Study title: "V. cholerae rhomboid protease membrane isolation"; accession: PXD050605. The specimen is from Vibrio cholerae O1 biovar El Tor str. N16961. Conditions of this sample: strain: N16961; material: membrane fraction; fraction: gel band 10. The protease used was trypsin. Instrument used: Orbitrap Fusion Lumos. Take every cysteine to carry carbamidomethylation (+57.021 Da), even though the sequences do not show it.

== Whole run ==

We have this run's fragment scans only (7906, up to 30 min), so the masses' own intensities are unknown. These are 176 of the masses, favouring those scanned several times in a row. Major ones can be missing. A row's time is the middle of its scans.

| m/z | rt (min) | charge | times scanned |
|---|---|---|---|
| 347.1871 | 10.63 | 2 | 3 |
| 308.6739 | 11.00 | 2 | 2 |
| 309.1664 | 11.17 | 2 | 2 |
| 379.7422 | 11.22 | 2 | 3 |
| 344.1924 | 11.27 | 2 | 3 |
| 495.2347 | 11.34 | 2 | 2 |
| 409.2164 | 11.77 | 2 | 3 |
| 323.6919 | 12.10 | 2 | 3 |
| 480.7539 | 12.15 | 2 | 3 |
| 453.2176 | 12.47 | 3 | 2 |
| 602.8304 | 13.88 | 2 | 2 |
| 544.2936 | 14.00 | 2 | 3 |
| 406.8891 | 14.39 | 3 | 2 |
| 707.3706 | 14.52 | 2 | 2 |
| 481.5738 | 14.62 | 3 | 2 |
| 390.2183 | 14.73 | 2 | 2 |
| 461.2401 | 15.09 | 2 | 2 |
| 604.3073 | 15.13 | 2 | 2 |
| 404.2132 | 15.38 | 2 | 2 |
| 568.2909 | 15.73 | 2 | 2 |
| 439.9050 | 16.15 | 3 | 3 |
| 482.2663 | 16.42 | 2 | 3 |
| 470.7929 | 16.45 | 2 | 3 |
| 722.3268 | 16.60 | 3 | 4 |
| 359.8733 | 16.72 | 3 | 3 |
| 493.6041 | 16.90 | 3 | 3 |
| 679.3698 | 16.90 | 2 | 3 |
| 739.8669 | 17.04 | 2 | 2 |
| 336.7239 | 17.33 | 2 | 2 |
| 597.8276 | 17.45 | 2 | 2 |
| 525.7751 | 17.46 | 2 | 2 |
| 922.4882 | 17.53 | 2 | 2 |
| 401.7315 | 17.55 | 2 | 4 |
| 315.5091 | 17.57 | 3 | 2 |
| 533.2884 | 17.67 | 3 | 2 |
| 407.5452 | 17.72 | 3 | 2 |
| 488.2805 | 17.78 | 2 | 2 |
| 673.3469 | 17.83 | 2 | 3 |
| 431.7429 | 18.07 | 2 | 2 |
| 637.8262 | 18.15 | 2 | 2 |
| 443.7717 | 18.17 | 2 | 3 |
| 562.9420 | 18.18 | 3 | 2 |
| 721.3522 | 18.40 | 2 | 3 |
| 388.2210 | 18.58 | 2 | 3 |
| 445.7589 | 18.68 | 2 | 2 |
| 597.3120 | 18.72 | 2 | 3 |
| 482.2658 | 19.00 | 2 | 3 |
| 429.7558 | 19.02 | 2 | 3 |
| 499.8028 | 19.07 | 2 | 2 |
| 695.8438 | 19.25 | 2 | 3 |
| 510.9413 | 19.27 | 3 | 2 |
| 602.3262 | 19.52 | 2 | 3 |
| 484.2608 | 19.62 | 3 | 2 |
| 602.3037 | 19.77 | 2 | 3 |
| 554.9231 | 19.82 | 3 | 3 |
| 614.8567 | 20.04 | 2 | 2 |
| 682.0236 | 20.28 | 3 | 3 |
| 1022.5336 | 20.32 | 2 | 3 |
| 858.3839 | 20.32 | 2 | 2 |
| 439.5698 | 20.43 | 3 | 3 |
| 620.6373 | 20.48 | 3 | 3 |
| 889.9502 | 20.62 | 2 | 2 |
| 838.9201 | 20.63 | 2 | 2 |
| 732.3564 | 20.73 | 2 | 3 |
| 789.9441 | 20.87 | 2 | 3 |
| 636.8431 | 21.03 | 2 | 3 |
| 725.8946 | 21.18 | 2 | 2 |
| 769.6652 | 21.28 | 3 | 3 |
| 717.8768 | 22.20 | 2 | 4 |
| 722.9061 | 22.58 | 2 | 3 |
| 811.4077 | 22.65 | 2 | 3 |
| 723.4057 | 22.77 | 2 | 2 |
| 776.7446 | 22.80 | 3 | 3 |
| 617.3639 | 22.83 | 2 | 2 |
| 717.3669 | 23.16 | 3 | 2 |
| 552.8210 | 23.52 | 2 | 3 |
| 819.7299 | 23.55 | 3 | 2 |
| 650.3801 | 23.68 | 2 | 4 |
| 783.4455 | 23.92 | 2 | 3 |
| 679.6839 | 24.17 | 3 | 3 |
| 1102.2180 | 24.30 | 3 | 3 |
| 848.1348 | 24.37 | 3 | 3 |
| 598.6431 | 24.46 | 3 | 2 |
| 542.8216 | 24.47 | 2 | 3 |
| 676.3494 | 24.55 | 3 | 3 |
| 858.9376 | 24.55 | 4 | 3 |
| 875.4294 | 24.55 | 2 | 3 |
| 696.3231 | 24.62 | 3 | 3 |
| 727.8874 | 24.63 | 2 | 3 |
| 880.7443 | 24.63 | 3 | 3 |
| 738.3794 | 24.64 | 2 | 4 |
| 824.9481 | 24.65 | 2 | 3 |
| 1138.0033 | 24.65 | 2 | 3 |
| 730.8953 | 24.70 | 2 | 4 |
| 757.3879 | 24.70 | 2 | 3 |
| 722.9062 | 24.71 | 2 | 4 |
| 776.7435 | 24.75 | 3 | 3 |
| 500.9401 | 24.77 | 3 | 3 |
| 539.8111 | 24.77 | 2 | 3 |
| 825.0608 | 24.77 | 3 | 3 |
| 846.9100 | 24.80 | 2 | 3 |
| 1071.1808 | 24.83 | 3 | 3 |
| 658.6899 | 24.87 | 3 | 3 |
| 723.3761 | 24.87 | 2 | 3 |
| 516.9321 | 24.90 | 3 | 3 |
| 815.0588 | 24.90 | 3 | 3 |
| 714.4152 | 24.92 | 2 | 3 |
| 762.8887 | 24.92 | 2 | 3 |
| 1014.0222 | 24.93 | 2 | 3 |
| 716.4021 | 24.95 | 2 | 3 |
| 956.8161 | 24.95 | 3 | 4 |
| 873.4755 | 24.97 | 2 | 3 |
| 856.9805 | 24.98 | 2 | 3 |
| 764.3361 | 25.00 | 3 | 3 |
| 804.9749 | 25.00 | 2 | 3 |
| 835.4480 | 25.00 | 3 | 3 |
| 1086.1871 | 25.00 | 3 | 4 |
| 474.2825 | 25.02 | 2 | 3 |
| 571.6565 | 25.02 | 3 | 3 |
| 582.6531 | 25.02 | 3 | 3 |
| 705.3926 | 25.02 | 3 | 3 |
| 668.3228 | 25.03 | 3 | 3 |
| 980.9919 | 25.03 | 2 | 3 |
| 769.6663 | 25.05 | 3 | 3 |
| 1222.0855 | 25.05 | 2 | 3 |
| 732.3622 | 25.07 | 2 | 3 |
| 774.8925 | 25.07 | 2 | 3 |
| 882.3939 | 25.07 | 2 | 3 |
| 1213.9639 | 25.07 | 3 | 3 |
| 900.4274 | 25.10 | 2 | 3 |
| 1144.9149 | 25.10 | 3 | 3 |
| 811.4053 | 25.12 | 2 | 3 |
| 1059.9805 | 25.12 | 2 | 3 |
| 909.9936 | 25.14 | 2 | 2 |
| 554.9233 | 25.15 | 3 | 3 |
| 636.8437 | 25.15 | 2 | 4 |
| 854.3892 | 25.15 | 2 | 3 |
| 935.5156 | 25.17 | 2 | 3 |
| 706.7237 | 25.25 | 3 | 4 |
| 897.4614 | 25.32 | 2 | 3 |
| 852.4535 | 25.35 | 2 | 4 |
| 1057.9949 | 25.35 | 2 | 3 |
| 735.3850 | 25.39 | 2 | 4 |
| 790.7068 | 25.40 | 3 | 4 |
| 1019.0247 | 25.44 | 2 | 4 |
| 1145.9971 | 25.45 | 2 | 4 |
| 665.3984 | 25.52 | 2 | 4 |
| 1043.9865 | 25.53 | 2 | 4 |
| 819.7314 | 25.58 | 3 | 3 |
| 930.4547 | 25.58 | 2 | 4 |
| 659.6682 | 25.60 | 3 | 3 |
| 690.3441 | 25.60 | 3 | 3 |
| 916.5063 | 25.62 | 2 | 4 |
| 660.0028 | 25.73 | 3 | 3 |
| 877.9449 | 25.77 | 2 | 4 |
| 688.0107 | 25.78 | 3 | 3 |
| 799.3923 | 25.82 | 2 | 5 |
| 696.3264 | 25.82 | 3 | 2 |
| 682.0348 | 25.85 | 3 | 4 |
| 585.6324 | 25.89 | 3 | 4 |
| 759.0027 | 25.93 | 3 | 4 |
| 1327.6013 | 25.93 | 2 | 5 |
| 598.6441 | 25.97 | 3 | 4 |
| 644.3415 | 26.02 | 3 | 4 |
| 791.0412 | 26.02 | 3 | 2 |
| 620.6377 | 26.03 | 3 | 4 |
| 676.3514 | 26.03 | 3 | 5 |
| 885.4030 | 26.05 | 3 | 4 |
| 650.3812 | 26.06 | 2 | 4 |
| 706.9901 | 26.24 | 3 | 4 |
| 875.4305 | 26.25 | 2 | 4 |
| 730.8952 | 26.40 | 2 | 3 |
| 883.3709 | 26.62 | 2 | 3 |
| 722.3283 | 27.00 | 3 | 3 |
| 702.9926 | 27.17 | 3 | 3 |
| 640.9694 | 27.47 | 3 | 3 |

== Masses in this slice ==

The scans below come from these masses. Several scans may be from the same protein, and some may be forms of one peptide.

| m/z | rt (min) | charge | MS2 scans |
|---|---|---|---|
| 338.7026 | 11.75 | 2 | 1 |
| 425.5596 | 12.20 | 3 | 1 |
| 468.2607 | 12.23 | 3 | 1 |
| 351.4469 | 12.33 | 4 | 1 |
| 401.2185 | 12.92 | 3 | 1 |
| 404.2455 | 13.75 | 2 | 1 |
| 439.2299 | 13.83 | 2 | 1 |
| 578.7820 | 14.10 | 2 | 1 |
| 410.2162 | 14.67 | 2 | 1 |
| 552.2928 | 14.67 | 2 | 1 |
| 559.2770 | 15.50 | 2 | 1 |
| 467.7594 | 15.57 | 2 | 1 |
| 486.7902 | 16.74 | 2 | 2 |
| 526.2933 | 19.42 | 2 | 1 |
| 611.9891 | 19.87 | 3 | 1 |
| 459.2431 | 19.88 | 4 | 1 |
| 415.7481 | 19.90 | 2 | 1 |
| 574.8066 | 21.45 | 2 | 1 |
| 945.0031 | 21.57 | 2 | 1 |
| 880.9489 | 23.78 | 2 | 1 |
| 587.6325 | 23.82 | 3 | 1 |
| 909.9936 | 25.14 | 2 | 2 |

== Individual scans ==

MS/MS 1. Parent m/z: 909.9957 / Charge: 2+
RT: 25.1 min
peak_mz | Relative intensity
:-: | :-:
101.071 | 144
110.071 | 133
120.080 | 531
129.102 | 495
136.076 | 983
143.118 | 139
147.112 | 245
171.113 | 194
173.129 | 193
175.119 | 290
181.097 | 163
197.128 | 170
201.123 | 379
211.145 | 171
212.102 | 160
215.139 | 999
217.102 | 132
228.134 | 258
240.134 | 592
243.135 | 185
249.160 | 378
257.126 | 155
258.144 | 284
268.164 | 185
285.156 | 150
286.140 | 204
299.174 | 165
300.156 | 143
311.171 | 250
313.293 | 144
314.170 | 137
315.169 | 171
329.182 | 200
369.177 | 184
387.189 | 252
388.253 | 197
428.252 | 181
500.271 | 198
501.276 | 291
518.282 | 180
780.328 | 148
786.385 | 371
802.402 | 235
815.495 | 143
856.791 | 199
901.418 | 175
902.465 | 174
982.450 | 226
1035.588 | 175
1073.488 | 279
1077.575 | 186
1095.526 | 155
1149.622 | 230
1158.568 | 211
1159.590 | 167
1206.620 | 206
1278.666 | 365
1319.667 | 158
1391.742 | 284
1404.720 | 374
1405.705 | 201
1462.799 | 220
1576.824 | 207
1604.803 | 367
Ion assignments: {"147.112": "y(1)", "518.282": "y(4)", "815.495": "y(7)", "1077.575": "y(9)", "1206.620": "y(10)", "171.113": "b(2)", "286.140": "b(3)", "387.189": "b(4)", "500.271": "b(5)", "129.102": "y(1)-H2O", "369.177": "b(4)-H2O", "143.118": "a(2)", "258.144": "a(3)", "120.080": "Imm-F"}
Peptide: IGDTIIEFDLALLEEK
Probability correct: 90%
Protein: PTS system glucose-specific EIIA component (VC_0964, Q9KTD8)

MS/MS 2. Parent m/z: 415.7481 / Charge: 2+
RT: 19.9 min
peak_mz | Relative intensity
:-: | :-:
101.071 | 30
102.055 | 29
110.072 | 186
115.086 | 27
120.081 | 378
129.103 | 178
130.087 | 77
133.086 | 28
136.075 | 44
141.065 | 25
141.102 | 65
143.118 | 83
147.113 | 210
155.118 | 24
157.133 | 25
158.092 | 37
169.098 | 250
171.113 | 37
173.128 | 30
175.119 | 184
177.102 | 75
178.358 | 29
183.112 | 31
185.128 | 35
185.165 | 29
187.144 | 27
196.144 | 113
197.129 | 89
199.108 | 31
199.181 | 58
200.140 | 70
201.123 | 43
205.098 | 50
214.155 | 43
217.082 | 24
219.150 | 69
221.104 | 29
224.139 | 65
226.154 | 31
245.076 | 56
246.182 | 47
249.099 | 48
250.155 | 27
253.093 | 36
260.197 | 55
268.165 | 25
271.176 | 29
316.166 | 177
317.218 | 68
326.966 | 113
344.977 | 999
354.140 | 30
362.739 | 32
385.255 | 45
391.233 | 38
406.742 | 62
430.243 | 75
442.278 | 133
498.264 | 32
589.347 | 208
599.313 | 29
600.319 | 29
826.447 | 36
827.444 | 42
Ion assignments: {"175.119": "y(1)", "385.255": "y(3)", "442.278": "y(4)", "589.347": "y(5)", "158.092": "y(1)-NH3", "271.176": "y(2)-NH3", "224.139": "b(2)-H2O", "101.071": "a(1)", "214.155": "a(2)", "406.742": "prec-H2O++", "268.165": "GPI internal", "120.081": "Imm-F"}
Peptide: QLFGPIR
Probability correct: 98%
Protein: Transcriptional regulator, LysR family (VC_2485, Q9KP88)

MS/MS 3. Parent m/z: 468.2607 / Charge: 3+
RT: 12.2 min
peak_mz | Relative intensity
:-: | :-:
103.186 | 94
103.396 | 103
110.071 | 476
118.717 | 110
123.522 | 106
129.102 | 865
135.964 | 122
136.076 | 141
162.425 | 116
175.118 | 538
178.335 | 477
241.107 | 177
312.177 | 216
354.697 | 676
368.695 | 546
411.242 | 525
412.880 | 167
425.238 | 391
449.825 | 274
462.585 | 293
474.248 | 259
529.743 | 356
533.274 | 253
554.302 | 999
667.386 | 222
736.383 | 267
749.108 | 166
Ion assignments: {"175.118": "y(1)", "312.177": "y(2)", "554.302": "y(4)", "667.386": "y(5)", "736.383": "b(6)", "368.695": "b(6)++", "425.238": "b(7)++", "462.585": "prec-NH3+++", "110.071": "Imm-H"}
Peptide: KRAENHILEHR
Probability correct: 90%
Protein: DUF4160 domain-containing protein (VC_A0497, Q9KM85)

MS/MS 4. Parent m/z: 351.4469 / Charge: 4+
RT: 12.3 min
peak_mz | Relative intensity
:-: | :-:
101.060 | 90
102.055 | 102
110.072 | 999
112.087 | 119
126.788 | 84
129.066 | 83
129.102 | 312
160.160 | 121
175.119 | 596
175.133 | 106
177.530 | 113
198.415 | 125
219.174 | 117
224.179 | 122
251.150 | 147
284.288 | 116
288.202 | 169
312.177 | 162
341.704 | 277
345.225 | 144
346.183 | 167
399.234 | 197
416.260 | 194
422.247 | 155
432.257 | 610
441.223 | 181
Ion assignments: {"175.119": "y(1)", "312.177": "y(2)", "441.223": "y(3)", "102.055": "Imm-E", "110.072": "Imm-H", "112.087": "Imm-R-NH3"}
Peptide: KRAENHILEHR
Probability correct: 90%
Protein: DUF4160 domain-containing protein (VC_A0497, Q9KM85)

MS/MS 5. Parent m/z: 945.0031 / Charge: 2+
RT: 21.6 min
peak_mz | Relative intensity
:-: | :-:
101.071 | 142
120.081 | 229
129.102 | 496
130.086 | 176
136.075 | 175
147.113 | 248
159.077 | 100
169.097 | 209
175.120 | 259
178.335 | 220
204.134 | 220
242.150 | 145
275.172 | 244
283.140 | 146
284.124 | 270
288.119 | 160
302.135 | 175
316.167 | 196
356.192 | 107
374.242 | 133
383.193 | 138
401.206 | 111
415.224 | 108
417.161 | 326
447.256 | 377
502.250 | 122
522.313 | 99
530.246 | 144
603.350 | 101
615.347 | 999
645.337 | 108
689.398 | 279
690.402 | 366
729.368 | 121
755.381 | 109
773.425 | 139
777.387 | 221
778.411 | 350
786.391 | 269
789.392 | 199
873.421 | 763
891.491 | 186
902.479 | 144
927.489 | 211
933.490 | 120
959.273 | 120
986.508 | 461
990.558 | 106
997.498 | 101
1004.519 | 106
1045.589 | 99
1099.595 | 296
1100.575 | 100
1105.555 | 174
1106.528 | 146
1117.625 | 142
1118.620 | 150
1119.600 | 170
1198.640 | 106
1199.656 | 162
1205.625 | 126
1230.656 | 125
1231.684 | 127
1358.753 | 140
Ion assignments: {"147.113": "y(1)", "615.347": "y(6)", "778.411": "y(7)", "891.491": "y(8)", "990.558": "y(9)", "1119.600": "y(10)", "302.135": "b(3)", "401.206": "b(4)", "129.102": "y(1)-H2O", "130.086": "y(1)-NH3", "1230.656": "y(11)-NH3", "284.124": "b(3)-H2O", "383.193": "b(4)-H2O", "283.140": "PGQ internal", "101.071": "Imm-Q", "136.075": "Imm-Y"}
Peptide: VDSVLQQEVLYPGQSVK
Probability correct: 99%
Protein: SpoOM-related protein (VC_0039, Q9KVV0)
Looks chimeric with: TGEEIKIAAANVPAFVAGK (2+), giving b(2) 159.077, y(2) 204.134, y(3) 275.172, b(3) 288.119, y(4) 374.242, b(4) 417.161, b(5) 530.246, y(7) 689.398

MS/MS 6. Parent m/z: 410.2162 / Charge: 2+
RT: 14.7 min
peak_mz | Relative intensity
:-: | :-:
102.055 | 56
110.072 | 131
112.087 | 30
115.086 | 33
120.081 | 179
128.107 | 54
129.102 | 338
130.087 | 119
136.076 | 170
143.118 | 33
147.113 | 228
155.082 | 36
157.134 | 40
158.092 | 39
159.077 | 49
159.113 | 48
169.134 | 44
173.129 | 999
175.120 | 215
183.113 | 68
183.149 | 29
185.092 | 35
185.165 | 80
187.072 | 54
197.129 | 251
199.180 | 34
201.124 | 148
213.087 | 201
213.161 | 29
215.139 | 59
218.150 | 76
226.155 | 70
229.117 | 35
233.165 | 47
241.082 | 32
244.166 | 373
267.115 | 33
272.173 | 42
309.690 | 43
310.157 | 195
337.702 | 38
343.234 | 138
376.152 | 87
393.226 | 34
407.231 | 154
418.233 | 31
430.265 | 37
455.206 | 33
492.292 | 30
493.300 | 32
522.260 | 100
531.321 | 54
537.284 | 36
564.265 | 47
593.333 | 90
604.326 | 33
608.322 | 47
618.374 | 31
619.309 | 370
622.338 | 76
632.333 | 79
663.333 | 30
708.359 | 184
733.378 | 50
Ion assignments: {"147.113": "y(1)", "244.166": "y(2)", "407.231": "y(3)", "522.260": "y(4)", "619.309": "y(5)", "310.157": "y(5)++", "201.124": "b(2)", "129.102": "y(1)-H2O", "130.087": "y(1)-NH3", "226.155": "y(2)-H2O", "183.113": "b(2)-H2O", "173.129": "a(2)", "185.092": "PD-CO internal", "213.087": "PD internal", "376.152": "PDY internal", "136.076": "Imm-Y"}
Peptide: SIPDYPK
Probability correct: 99%
Protein: Adenine phosphoribosyltransferase (apt, Q9KT52)

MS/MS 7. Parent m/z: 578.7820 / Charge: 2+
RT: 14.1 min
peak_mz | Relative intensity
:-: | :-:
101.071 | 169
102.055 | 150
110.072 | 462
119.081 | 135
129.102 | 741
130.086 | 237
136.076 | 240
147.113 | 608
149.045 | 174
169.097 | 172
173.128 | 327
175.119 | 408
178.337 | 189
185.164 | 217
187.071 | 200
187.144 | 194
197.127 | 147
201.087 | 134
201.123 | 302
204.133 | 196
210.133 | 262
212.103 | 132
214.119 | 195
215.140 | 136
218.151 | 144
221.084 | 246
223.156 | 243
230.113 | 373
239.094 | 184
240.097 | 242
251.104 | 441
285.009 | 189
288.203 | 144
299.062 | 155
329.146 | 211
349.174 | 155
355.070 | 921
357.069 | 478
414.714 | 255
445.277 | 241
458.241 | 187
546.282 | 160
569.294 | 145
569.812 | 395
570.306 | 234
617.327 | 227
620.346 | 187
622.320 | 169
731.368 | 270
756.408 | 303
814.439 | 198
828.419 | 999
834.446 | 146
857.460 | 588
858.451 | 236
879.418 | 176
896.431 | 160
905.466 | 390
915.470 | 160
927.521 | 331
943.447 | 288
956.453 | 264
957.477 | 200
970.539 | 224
Ion assignments: {"175.119": "y(1)", "288.203": "y(2)", "617.327": "y(5)", "731.368": "y(6)", "828.419": "y(7)", "414.714": "y(7)++", "943.447": "y(8)", "214.119": "b(2)", "329.146": "b(3)", "102.055": "Imm-E"}
Peptide: VNDPNAEELR
Probability correct: 99%
Protein: Chaperone protein ClpB (clpB, Q9KU18)

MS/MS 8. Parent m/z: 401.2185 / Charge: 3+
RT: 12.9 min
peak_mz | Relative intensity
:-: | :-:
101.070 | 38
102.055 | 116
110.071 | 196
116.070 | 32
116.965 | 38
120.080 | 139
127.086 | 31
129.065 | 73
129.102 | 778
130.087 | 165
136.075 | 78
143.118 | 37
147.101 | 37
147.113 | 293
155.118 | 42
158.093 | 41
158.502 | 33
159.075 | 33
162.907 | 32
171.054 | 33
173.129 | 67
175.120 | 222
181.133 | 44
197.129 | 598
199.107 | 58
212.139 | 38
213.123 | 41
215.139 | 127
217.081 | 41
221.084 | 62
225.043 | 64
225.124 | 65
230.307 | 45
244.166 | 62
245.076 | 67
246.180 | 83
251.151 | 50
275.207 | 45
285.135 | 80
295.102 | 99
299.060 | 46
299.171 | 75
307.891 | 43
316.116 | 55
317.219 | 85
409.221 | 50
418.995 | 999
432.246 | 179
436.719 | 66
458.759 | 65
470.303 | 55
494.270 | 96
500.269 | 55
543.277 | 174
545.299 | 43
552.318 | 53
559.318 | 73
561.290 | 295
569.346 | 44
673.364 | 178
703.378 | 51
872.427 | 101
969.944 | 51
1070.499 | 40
Ion assignments: -
Peptide: none found

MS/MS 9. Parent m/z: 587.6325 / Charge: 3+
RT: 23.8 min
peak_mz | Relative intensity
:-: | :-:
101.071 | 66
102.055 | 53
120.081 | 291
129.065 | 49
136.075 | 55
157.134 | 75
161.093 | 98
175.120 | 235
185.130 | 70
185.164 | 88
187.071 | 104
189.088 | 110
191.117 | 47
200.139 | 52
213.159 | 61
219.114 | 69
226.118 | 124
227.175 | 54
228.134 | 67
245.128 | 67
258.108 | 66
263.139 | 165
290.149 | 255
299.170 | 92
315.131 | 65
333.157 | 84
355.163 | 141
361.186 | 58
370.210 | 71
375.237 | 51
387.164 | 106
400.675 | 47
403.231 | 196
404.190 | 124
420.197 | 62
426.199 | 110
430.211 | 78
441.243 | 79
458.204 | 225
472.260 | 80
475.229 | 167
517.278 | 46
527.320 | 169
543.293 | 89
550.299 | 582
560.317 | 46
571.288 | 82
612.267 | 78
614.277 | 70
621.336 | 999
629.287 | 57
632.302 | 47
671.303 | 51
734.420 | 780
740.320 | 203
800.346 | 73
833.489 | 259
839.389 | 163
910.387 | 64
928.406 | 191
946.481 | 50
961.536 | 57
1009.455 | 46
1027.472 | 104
Ion assignments: {"175.120": "y(1)", "290.149": "y(2)", "403.231": "y(3)", "550.299": "y(4)", "621.336": "y(5)", "734.420": "y(6)", "833.489": "y(7)", "189.088": "b(2)", "614.277": "b(6)", "671.303": "b(7)", "800.346": "b(8)", "928.406": "b(9)", "1027.472": "b(10)", "910.387": "b(9)-H2O", "1009.455": "b(10)-H2O", "161.093": "a(2)", "129.065": "AG internal", "157.134": "LA-CO internal", "185.130": "LA internal", "185.164": "VL-CO internal", "187.071": "GE internal", "191.117": "AF-CO internal", "200.139": "QV-CO internal", "213.159": "VL internal", "219.114": "AF internal", "226.118": "PQ internal", "228.134": "QV internal", "258.108": "QE internal", "315.131": "GEQ internal", "355.163": "PQE internal", "426.199": "PQEA internal", "612.267": "PQEAGE internal", "101.071": "Imm-Q", "102.055": "Imm-E", "120.081": "Imm-F"}
Peptide: TSPQEAGEQVLAFLDR
Probability correct: 99%
Protein: SpoOM-related protein (VC_0039, Q9KVV0)

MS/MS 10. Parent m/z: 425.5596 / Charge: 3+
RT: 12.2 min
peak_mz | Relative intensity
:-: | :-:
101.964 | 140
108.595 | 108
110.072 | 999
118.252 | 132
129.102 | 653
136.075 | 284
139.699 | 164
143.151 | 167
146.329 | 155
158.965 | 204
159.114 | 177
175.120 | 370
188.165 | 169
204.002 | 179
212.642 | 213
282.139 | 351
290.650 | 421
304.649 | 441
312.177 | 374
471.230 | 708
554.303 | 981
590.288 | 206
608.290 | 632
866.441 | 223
Against scan 3, this peptide measures about 128.10 Da lighter. The peaks in common include scan 3's y(1), y(2) and y(4). Moved by the same mass, divided by the ion's charge: scan 3's b(6) to 608.290 (b(5) here), b(6)++ to 304.649 (b(5)++ here).
Ion assignments: {"175.120": "y(1)", "312.177": "y(2)", "554.303": "y(4)", "471.230": "b(4)", "608.290": "b(5)", "304.649": "b(5)++", "110.072": "Imm-H"}
Peptide: RAENHILEHR
Probability correct: 90%
Protein: DUF4160 domain-containing protein (VC_A0497, Q9KM85)

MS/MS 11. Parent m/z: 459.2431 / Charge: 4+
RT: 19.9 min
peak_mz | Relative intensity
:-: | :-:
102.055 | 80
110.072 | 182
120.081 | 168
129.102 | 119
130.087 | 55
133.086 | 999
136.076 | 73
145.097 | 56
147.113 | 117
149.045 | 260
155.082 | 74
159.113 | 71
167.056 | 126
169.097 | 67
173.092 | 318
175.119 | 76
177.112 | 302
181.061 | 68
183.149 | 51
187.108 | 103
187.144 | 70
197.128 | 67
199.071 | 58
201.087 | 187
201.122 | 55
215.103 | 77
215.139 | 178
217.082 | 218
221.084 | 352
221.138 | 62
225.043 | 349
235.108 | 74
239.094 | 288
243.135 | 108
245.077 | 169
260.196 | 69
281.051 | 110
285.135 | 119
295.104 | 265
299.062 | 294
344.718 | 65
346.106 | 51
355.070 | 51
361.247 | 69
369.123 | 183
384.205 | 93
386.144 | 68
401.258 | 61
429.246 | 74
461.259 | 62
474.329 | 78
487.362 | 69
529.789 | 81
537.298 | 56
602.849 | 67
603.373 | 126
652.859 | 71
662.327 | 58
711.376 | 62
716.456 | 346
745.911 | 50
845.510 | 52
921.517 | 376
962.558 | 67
Ion assignments: {"147.113": "y(1)", "260.196": "y(2)", "711.376": "y(6)", "921.517": "y(8)", "461.259": "y(8)++", "529.789": "y(9)++", "652.859": "y(11)++", "745.911": "y(13)++", "215.103": "b(2)", "129.102": "y(1)-H2O", "130.087": "y(1)-NH3", "187.108": "a(2)", "102.055": "Imm-E", "110.072": "Imm-H", "120.081": "Imm-F"}
Peptide: VDESVVFHPLGQEHIK
Probability correct: 99%
Protein: Chaperone protein ClpB (clpB, Q9KU18)
Looks chimeric with: AELEITLK (2+), giving b(2) 201.087, y(3) 361.247, y(4) 474.329, y(5) 603.373, y(6) 716.456

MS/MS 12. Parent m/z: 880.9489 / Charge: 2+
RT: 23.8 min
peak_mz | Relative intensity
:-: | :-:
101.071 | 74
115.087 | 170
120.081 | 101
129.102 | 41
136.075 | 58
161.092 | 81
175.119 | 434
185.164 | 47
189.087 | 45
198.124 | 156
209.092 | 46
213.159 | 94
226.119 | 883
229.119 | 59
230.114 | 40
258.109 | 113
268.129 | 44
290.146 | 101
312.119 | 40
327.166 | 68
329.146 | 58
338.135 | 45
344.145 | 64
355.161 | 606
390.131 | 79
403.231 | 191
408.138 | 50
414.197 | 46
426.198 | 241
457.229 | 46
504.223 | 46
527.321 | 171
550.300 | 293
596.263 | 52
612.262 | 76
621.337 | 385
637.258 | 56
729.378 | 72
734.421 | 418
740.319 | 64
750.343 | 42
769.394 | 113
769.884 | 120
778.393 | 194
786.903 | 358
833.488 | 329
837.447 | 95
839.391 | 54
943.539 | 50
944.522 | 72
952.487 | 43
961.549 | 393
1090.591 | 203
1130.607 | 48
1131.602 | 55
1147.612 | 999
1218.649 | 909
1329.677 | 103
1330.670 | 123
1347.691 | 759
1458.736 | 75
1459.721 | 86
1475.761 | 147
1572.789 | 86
The same neutral mass as scan 9, at another charge and at about the same time. The peaks in common include that scan's b(2), y(1), y(2), y(3), y(4), y(5), y(6) and y(7).
Ion assignments: {"175.119": "y(1)", "290.146": "y(2)", "403.231": "y(3)", "550.300": "y(4)", "621.337": "y(5)", "734.421": "y(6)", "833.488": "y(7)", "961.549": "y(8)", "1090.591": "y(9)", "1147.612": "y(10)", "1218.649": "y(11)", "1347.691": "y(12)", "1475.761": "y(13)", "786.903": "y(14)++", "189.087": "b(2)", "414.197": "b(4)", "943.539": "y(8)-H2O", "944.522": "y(8)-NH3", "1329.677": "y(12)-H2O", "1330.670": "y(12)-NH3", "1458.736": "y(13)-NH3", "729.378": "y(13)-H2O++", "778.393": "y(14)-NH3++", "268.129": "b(3)-H2O", "596.263": "b(6)-H2O", "161.092": "a(2)", "185.164": "VL-CO internal", "198.124": "PQ-CO internal", "213.159": "VL internal", "226.119": "PQ internal", "229.119": "LD internal", "230.114": "QE-CO internal", "258.109": "QE internal", "329.146": "QEA internal", "355.161": "PQE internal", "426.198": "PQEA internal", "612.262": "PQEAGE internal", "101.071": "Imm-Q", "120.081": "Imm-F"}
Peptide: TSPQEAGEQVLAFLDR
Probability correct: 90%
Protein: SpoOM-related protein (VC_0039, Q9KVV0)

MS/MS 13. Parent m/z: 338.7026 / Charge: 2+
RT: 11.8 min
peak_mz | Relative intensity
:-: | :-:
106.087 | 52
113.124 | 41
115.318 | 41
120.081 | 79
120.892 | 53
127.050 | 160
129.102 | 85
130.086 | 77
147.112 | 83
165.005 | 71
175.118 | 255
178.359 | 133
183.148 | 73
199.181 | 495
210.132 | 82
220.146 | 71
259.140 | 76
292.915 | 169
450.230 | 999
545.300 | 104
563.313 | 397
Ion assignments: -
Peptide: no peptide assigned

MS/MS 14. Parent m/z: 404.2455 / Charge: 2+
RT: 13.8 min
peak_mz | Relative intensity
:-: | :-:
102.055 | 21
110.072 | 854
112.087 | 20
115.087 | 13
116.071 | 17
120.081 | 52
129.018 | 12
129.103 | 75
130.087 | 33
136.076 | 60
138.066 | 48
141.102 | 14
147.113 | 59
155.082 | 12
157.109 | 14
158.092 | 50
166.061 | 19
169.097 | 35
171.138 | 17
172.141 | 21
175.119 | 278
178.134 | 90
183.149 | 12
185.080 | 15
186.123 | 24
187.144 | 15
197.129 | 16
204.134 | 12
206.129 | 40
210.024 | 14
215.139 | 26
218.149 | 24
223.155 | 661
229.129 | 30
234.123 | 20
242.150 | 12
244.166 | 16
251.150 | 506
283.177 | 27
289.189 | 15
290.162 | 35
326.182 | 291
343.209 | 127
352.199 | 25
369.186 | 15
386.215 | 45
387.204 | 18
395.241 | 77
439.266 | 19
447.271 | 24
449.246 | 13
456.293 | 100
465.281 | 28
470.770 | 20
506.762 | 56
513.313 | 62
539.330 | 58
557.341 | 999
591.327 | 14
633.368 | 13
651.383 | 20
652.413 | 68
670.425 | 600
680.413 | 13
Ion assignments: {"175.119": "y(1)", "343.209": "y(3)", "456.293": "y(4)", "557.341": "y(5)", "670.425": "y(6)", "251.150": "b(2)", "352.199": "b(3)", "465.281": "b(4)", "633.368": "b(6)", "157.109": "y(1)-H2O", "158.092": "y(1)-NH3", "229.129": "y(2)-NH3", "326.182": "y(3)-NH3", "439.266": "y(4)-NH3", "539.330": "y(5)-H2O", "652.413": "y(6)-H2O", "447.271": "b(4)-H2O", "223.155": "a(2)", "395.241": "prec-H2O++", "141.102": "PA-CO internal", "169.097": "PA internal", "187.144": "LT-CO internal", "197.129": "LT-H2O internal", "215.139": "LT internal", "110.072": "Imm-H", "112.087": "Imm-R-NH3"}
Peptide: HLTLPAR
Probability correct: 99%
Protein: SpoOM-related protein (VC_0039, Q9KVV0)

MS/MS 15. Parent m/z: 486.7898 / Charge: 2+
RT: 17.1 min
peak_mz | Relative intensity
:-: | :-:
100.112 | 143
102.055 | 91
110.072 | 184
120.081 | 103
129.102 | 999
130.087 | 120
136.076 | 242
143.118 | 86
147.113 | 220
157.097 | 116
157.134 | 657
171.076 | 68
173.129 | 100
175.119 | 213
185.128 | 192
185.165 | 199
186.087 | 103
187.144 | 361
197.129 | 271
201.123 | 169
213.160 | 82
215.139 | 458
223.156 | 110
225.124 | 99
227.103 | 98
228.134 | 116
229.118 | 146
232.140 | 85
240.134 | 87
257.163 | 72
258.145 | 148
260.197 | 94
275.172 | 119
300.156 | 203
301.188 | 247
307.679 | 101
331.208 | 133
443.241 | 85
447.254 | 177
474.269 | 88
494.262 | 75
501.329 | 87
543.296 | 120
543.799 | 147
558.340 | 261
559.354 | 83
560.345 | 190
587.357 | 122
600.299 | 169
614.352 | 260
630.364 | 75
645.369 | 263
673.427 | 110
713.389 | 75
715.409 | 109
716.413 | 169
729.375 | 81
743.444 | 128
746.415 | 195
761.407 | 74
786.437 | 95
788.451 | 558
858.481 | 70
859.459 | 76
Ion assignments: {"147.113": "y(1)", "275.172": "y(2)", "447.254": "y(4)", "560.345": "y(5)", "673.427": "y(6)", "788.451": "y(7)", "185.128": "b(2)", "300.156": "b(3)", "129.102": "y(1)-H2O", "130.087": "y(1)-NH3", "257.163": "y(2)-H2O", "258.145": "y(2)-NH3", "157.134": "a(2)"}
Peptide: AIDIITAQK
Probability correct: 99%
Protein: N-acetyl-D-glucosamine kinase (nagK, Q9KRV2)

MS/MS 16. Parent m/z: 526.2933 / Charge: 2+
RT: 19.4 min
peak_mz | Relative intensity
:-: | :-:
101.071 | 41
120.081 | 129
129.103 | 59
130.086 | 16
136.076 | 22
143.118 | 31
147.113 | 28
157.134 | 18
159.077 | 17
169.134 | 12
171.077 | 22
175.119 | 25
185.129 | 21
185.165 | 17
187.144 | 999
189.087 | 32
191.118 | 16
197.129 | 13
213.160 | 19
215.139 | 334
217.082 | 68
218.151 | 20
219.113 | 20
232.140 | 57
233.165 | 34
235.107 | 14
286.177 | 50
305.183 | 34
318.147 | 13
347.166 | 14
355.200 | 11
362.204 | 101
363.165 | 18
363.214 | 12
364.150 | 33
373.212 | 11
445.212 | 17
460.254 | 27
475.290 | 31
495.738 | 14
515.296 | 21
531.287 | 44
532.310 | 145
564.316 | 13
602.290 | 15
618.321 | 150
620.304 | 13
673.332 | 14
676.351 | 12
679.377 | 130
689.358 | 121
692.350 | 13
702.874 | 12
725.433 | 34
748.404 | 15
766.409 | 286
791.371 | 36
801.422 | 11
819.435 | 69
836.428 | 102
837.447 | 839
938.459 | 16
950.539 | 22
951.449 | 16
Ion assignments: {"147.113": "y(1)", "218.151": "y(2)", "305.183": "y(3)", "362.204": "y(4)", "475.290": "y(5)", "532.310": "y(6)", "679.377": "y(7)", "766.409": "y(8)", "837.447": "y(9)", "950.539": "y(10)", "215.139": "b(2)", "286.177": "b(3)", "373.212": "b(4)", "129.103": "y(1)-H2O", "130.086": "y(1)-NH3", "748.404": "y(8)-H2O", "819.435": "y(9)-H2O", "197.129": "b(2)-H2O", "355.200": "b(4)-H2O", "187.144": "a(2)", "157.134": "LA-CO internal", "159.077": "AS internal", "185.129": "LA internal", "235.107": "SF internal", "363.165": "ASFG internal", "120.081": "Imm-F"}
Peptide: TLASFGIGSAK
Probability correct: 99%
Protein: SpoOM-related protein (VC_0039, Q9KVV0)
Looks chimeric with: TDFASALDGR (2+), giving y(1) 175.119, b(2) 217.082, y(2) 232.140, y(3) 347.166, b(3) 364.150, y(4) 460.254, y(5) 531.287, y(6) 618.321, y(7) 689.358, y(8) 836.428, y(9) 951.449

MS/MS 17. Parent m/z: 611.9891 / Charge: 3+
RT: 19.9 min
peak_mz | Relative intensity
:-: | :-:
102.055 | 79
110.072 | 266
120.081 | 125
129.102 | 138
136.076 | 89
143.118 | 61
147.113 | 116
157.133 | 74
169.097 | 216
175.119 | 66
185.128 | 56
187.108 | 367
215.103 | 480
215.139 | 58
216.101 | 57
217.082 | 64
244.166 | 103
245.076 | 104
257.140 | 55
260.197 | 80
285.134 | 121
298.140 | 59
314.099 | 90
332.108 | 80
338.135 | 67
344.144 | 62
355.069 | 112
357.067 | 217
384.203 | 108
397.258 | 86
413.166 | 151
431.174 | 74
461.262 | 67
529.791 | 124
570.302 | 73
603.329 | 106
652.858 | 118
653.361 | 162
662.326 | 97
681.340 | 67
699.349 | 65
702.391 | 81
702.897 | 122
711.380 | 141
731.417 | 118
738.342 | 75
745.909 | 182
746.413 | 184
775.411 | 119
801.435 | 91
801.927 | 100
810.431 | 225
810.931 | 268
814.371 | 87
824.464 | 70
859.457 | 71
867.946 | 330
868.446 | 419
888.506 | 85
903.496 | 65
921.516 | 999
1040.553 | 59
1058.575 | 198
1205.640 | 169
Same neutral mass as scan 11, at another charge and at about the same time. Shared peaks include scan 11's y(1), y(2), y(6), y(8), y(8)++, y(9)++, y(11)++ and y(13)++.
Ion assignments: {"147.113": "y(1)", "260.197": "y(2)", "397.258": "y(3)", "711.380": "y(6)", "824.464": "y(7)", "921.516": "y(8)", "461.262": "y(8)++", "1058.575": "y(9)", "529.791": "y(9)++", "1205.640": "y(10)", "603.329": "y(10)++", "652.858": "y(11)++", "702.391": "y(12)++", "745.909": "y(13)++", "810.431": "y(14)++", "867.946": "y(15)++", "215.103": "b(2)", "344.144": "b(3)", "431.174": "b(4)", "129.102": "y(1)-H2O", "903.496": "y(8)-H2O", "1040.553": "y(9)-H2O", "801.435": "y(14)-H2O++", "801.927": "y(14)-NH3++", "413.166": "b(4)-H2O", "187.108": "a(2)", "217.082": "ES internal", "245.076": "DE internal", "257.140": "FH-CO internal", "285.134": "FH internal", "314.099": "DES-H2O internal", "332.108": "DES internal", "384.203": "VFH internal", "662.326": "PLGQEH internal", "102.055": "Imm-E", "110.072": "Imm-H", "120.081": "Imm-F", "653.361": "y(11)++ 13C", "702.897": "y(12)++ 13C", "746.413": "y(13)++ 13C", "810.931": "y(14)++ 13C", "868.446": "y(15)++ 13C"}
Peptide: VDESVVFHPLGQEHIK
Probability correct: 99%
Protein: Chaperone protein ClpB (clpB, Q9KU18)

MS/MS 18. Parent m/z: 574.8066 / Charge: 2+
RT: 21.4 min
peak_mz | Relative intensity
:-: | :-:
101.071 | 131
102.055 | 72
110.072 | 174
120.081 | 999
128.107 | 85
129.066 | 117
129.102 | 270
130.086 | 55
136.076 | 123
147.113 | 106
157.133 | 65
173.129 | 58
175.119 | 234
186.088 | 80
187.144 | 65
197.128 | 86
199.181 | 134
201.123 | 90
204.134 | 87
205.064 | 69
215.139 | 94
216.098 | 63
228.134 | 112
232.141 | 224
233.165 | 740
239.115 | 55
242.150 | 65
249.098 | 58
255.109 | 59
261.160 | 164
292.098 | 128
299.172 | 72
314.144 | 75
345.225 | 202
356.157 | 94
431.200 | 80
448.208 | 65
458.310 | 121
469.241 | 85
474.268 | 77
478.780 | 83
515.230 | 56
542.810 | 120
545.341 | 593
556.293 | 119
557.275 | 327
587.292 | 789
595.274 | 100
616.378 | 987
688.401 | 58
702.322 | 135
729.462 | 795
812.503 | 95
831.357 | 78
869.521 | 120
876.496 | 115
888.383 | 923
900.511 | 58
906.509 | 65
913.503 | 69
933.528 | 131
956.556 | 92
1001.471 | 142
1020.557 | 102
Ion assignments: {"175.119": "y(1)", "232.141": "y(2)", "345.225": "y(3)", "458.310": "y(4)", "545.341": "y(5)", "616.378": "y(6)", "729.462": "y(7)", "876.496": "y(8)", "933.528": "y(9)", "1020.557": "y(10)", "129.066": "b(2)", "216.098": "b(3)", "812.503": "y(8)-CH4SO", "869.521": "y(9)-CH4SO", "956.556": "y(10)-CH4SO", "255.109": "b(4)-H2O", "356.157": "b(5)-CH4SO", "469.241": "b(6)-CH4SO", "515.230": "b(6)-H2O", "101.071": "a(2)", "542.810": "prec-CH4SO++", "292.098": "SGM[Oxidation] internal"}
Peptide: GASGM[Oxidation]LASLLGR
Probability correct: 99%
Protein: SpoOM-related protein (VC_0039, Q9KVV0)

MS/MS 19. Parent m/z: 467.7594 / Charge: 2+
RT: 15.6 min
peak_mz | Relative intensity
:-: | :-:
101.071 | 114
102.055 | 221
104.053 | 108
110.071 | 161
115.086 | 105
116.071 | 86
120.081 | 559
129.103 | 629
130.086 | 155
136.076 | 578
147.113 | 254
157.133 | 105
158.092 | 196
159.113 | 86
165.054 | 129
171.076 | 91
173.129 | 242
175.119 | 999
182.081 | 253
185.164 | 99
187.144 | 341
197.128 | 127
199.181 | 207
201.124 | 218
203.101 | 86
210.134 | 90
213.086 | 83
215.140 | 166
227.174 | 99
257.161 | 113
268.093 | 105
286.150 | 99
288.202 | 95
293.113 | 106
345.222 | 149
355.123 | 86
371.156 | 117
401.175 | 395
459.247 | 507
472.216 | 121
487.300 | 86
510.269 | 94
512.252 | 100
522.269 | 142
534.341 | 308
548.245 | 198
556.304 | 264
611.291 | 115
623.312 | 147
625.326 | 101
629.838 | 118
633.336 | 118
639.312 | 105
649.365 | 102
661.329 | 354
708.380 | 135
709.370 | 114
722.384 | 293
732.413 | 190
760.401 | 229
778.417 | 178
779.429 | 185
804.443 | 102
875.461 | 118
Ion assignments: {"175.119": "y(1)", "534.341": "y(4)", "649.365": "y(5)", "778.417": "y(6)", "286.150": "b(2)", "401.175": "b(3)", "548.245": "b(4)", "661.329": "b(5)", "760.401": "b(6)", "158.092": "y(1)-NH3", "257.161": "y(2)-NH3", "633.336": "a(5)", "459.247": "prec-NH3++", "102.055": "Imm-E", "120.081": "Imm-F"}
Peptide: REDFLVR
Probability correct: 99%
Protein: Galactokinase (galK, Q9KRP1)

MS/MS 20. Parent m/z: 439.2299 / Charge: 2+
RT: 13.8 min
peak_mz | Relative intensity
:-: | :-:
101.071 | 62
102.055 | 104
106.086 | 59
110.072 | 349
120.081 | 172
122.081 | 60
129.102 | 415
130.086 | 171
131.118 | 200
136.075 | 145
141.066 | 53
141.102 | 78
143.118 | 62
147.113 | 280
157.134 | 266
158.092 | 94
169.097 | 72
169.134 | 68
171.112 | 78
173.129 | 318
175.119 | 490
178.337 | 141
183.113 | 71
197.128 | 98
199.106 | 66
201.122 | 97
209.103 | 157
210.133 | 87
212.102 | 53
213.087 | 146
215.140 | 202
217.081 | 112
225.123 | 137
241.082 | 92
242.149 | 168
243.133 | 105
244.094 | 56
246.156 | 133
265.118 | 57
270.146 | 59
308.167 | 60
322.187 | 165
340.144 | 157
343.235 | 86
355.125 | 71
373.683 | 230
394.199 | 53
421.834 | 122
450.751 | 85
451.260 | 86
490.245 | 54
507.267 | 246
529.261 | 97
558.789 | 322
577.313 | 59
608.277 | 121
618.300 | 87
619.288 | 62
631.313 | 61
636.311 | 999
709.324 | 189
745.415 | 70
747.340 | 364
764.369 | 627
Ion assignments: {"175.119": "y(1)", "246.156": "y(2)", "507.267": "y(4)", "636.311": "y(5)", "764.369": "y(6)", "242.149": "b(2)", "158.092": "y(1)-NH3", "490.245": "y(4)-NH3", "618.300": "y(5)-H2O", "619.288": "y(5)-NH3", "747.340": "y(6)-NH3", "373.683": "y(6)-H2O++", "225.123": "b(2)-NH3", "101.071": "Imm-Q", "102.055": "Imm-E", "120.081": "Imm-F"}
Peptide: IQENFAR
Probability correct: 99%
Protein: Chaperone protein ClpB (clpB, Q9KU18)

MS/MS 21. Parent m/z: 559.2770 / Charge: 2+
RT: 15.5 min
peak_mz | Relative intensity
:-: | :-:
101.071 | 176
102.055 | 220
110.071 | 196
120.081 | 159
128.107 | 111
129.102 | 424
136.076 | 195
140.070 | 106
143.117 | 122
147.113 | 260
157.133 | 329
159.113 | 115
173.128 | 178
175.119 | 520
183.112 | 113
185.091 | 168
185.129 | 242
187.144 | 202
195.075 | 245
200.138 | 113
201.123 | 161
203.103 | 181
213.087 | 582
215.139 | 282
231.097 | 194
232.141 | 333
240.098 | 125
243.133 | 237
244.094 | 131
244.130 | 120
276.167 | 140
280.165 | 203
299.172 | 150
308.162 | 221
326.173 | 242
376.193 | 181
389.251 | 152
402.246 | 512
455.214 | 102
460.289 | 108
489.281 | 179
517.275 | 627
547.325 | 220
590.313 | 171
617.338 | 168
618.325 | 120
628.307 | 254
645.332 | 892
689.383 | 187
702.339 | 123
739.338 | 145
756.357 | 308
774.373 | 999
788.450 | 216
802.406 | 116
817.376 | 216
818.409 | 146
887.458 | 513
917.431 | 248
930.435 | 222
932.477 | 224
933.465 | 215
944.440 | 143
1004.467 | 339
Ion assignments: {"175.119": "y(1)", "232.141": "y(2)", "402.246": "y(4)", "517.275": "y(5)", "645.332": "y(6)", "774.373": "y(7)", "887.458": "y(8)", "231.097": "b(2)", "628.307": "y(6)-NH3", "756.357": "y(7)-H2O", "213.087": "b(2)-H2O", "326.173": "b(3)-H2O", "455.214": "b(4)-H2O", "102.055": "a(1)", "203.103": "a(2)", "187.144": "TL-CO internal", "215.139": "TL internal", "243.133": "LE internal", "244.094": "QD internal", "101.071": "Imm-Q"}
Peptide: ETLEQDGLGR
Probability correct: 99%
Protein: Regulator of ribonuclease activity A (rraA, Q9KNQ9)

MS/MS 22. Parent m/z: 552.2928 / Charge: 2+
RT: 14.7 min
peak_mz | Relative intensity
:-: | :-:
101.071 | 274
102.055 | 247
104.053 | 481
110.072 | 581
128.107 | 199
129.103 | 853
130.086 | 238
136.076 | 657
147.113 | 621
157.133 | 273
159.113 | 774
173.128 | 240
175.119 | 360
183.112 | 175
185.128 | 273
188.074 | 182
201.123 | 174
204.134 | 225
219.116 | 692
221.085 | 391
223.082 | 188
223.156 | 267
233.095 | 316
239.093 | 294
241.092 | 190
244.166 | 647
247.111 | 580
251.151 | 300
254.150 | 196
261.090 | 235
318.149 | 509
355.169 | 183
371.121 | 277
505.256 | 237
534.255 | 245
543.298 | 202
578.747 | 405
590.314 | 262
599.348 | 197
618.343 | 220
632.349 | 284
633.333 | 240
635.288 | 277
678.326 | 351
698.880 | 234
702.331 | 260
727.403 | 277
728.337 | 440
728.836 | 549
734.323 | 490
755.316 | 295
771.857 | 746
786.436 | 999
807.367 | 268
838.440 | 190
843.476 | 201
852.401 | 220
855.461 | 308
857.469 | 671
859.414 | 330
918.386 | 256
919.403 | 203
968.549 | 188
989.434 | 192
Ion assignments: {"147.113": "y(1)", "204.134": "y(2)", "590.314": "y(6)", "786.436": "y(8)", "857.469": "y(9)", "247.111": "b(2)", "318.149": "b(3)", "129.103": "y(1)-H2O", "130.086": "y(1)-NH3", "183.112": "b(2)-CH4SO", "254.150": "b(3)-CH4SO", "219.116": "a(2)", "104.053": "Imm-M"}
Peptide: M[Oxidation]VAPVN[Deamidated]GTIGK
Probability correct: 90%
Protein: PTS system glucose-specific EIIA component (VC_0964, Q9KTD8)

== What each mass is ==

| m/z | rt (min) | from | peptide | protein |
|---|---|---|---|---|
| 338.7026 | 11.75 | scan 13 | unassigned | - |
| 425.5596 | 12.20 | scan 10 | RAENHILEHR | DUF4160 domain-containing protein (Q9KM85) |
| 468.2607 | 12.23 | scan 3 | KRAENHILEHR | DUF4160 domain-containing protein (Q9KM85) |
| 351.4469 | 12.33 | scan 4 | KRAENHILEHR | DUF4160 domain-containing protein (Q9KM85) |
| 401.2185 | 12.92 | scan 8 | unassigned | - |
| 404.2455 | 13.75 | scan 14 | HLTLPAR | SpoOM-related protein (Q9KVV0) |
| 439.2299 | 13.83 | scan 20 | IQENFAR | clpB |
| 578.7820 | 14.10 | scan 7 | VNDPNAEELR | clpB |
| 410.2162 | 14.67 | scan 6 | SIPDYPK | apt |
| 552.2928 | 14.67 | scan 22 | M[Oxidation]VAPVN[Deamidated]GTIGK | PTS system glucose-specific EIIA component (Q9KTD8) |
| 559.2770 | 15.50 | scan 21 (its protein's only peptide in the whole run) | ETLEQDGLGR | rraA (rests on one peptide) |
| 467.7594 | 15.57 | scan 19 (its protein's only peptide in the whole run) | REDFLVR | galK (rests on one peptide) |
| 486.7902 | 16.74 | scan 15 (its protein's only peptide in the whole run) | AIDIITAQK | nagK (rests on one peptide) |
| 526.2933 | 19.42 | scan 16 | TLASFGIGSAK | SpoOM-related protein (Q9KVV0) |
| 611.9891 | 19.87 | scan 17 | VDESVVFHPLGQEHIK | clpB |
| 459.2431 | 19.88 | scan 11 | VDESVVFHPLGQEHIK | clpB |
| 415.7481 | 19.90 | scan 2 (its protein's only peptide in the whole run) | QLFGPIR | Transcriptional regulator, LysR family (Q9KP88) (rests on one peptide) |
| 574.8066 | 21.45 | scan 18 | GASGM[Oxidation]LASLLGR | SpoOM-related protein (Q9KVV0) |
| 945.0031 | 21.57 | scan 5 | VDSVLQQEVLYPGQSVK | SpoOM-related protein (Q9KVV0) |
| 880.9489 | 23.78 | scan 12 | TSPQEAGEQVLAFLDR | SpoOM-related protein (Q9KVV0) |
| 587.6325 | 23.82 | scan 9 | TSPQEAGEQVLAFLDR | SpoOM-related protein (Q9KVV0) |
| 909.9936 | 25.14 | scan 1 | IGDTIIEFDLALLEEK | PTS system glucose-specific EIIA component (Q9KTD8) |

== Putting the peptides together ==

- Scans 1 and 22: 2 peptides of PTS system glucose-specific EIIA component (VC_0964, Q9KTD8). These scans cover residues 60-70 and 116-131 of its 169 residues.
- Scans 3, 4 and 10: 2 peptides of DUF4160 domain-containing protein (VC_A0497, Q9KM85). These scans cover residues 58-68 of its 91 residues.
- Scans 5, 9, 12, 14, 16 and 18: 5 peptides of SpoOM-related protein (VC_0039, Q9KVV0). These scans cover residues 24-51, 239-250 and 256-278 of its 280 residues.
- Scans 7, 11, 17 and 20: 3 peptides of Chaperone protein ClpB (clpB, Q9KU18). These scans cover residues 149-158, 725-731 and 757-772 of its 857 residues.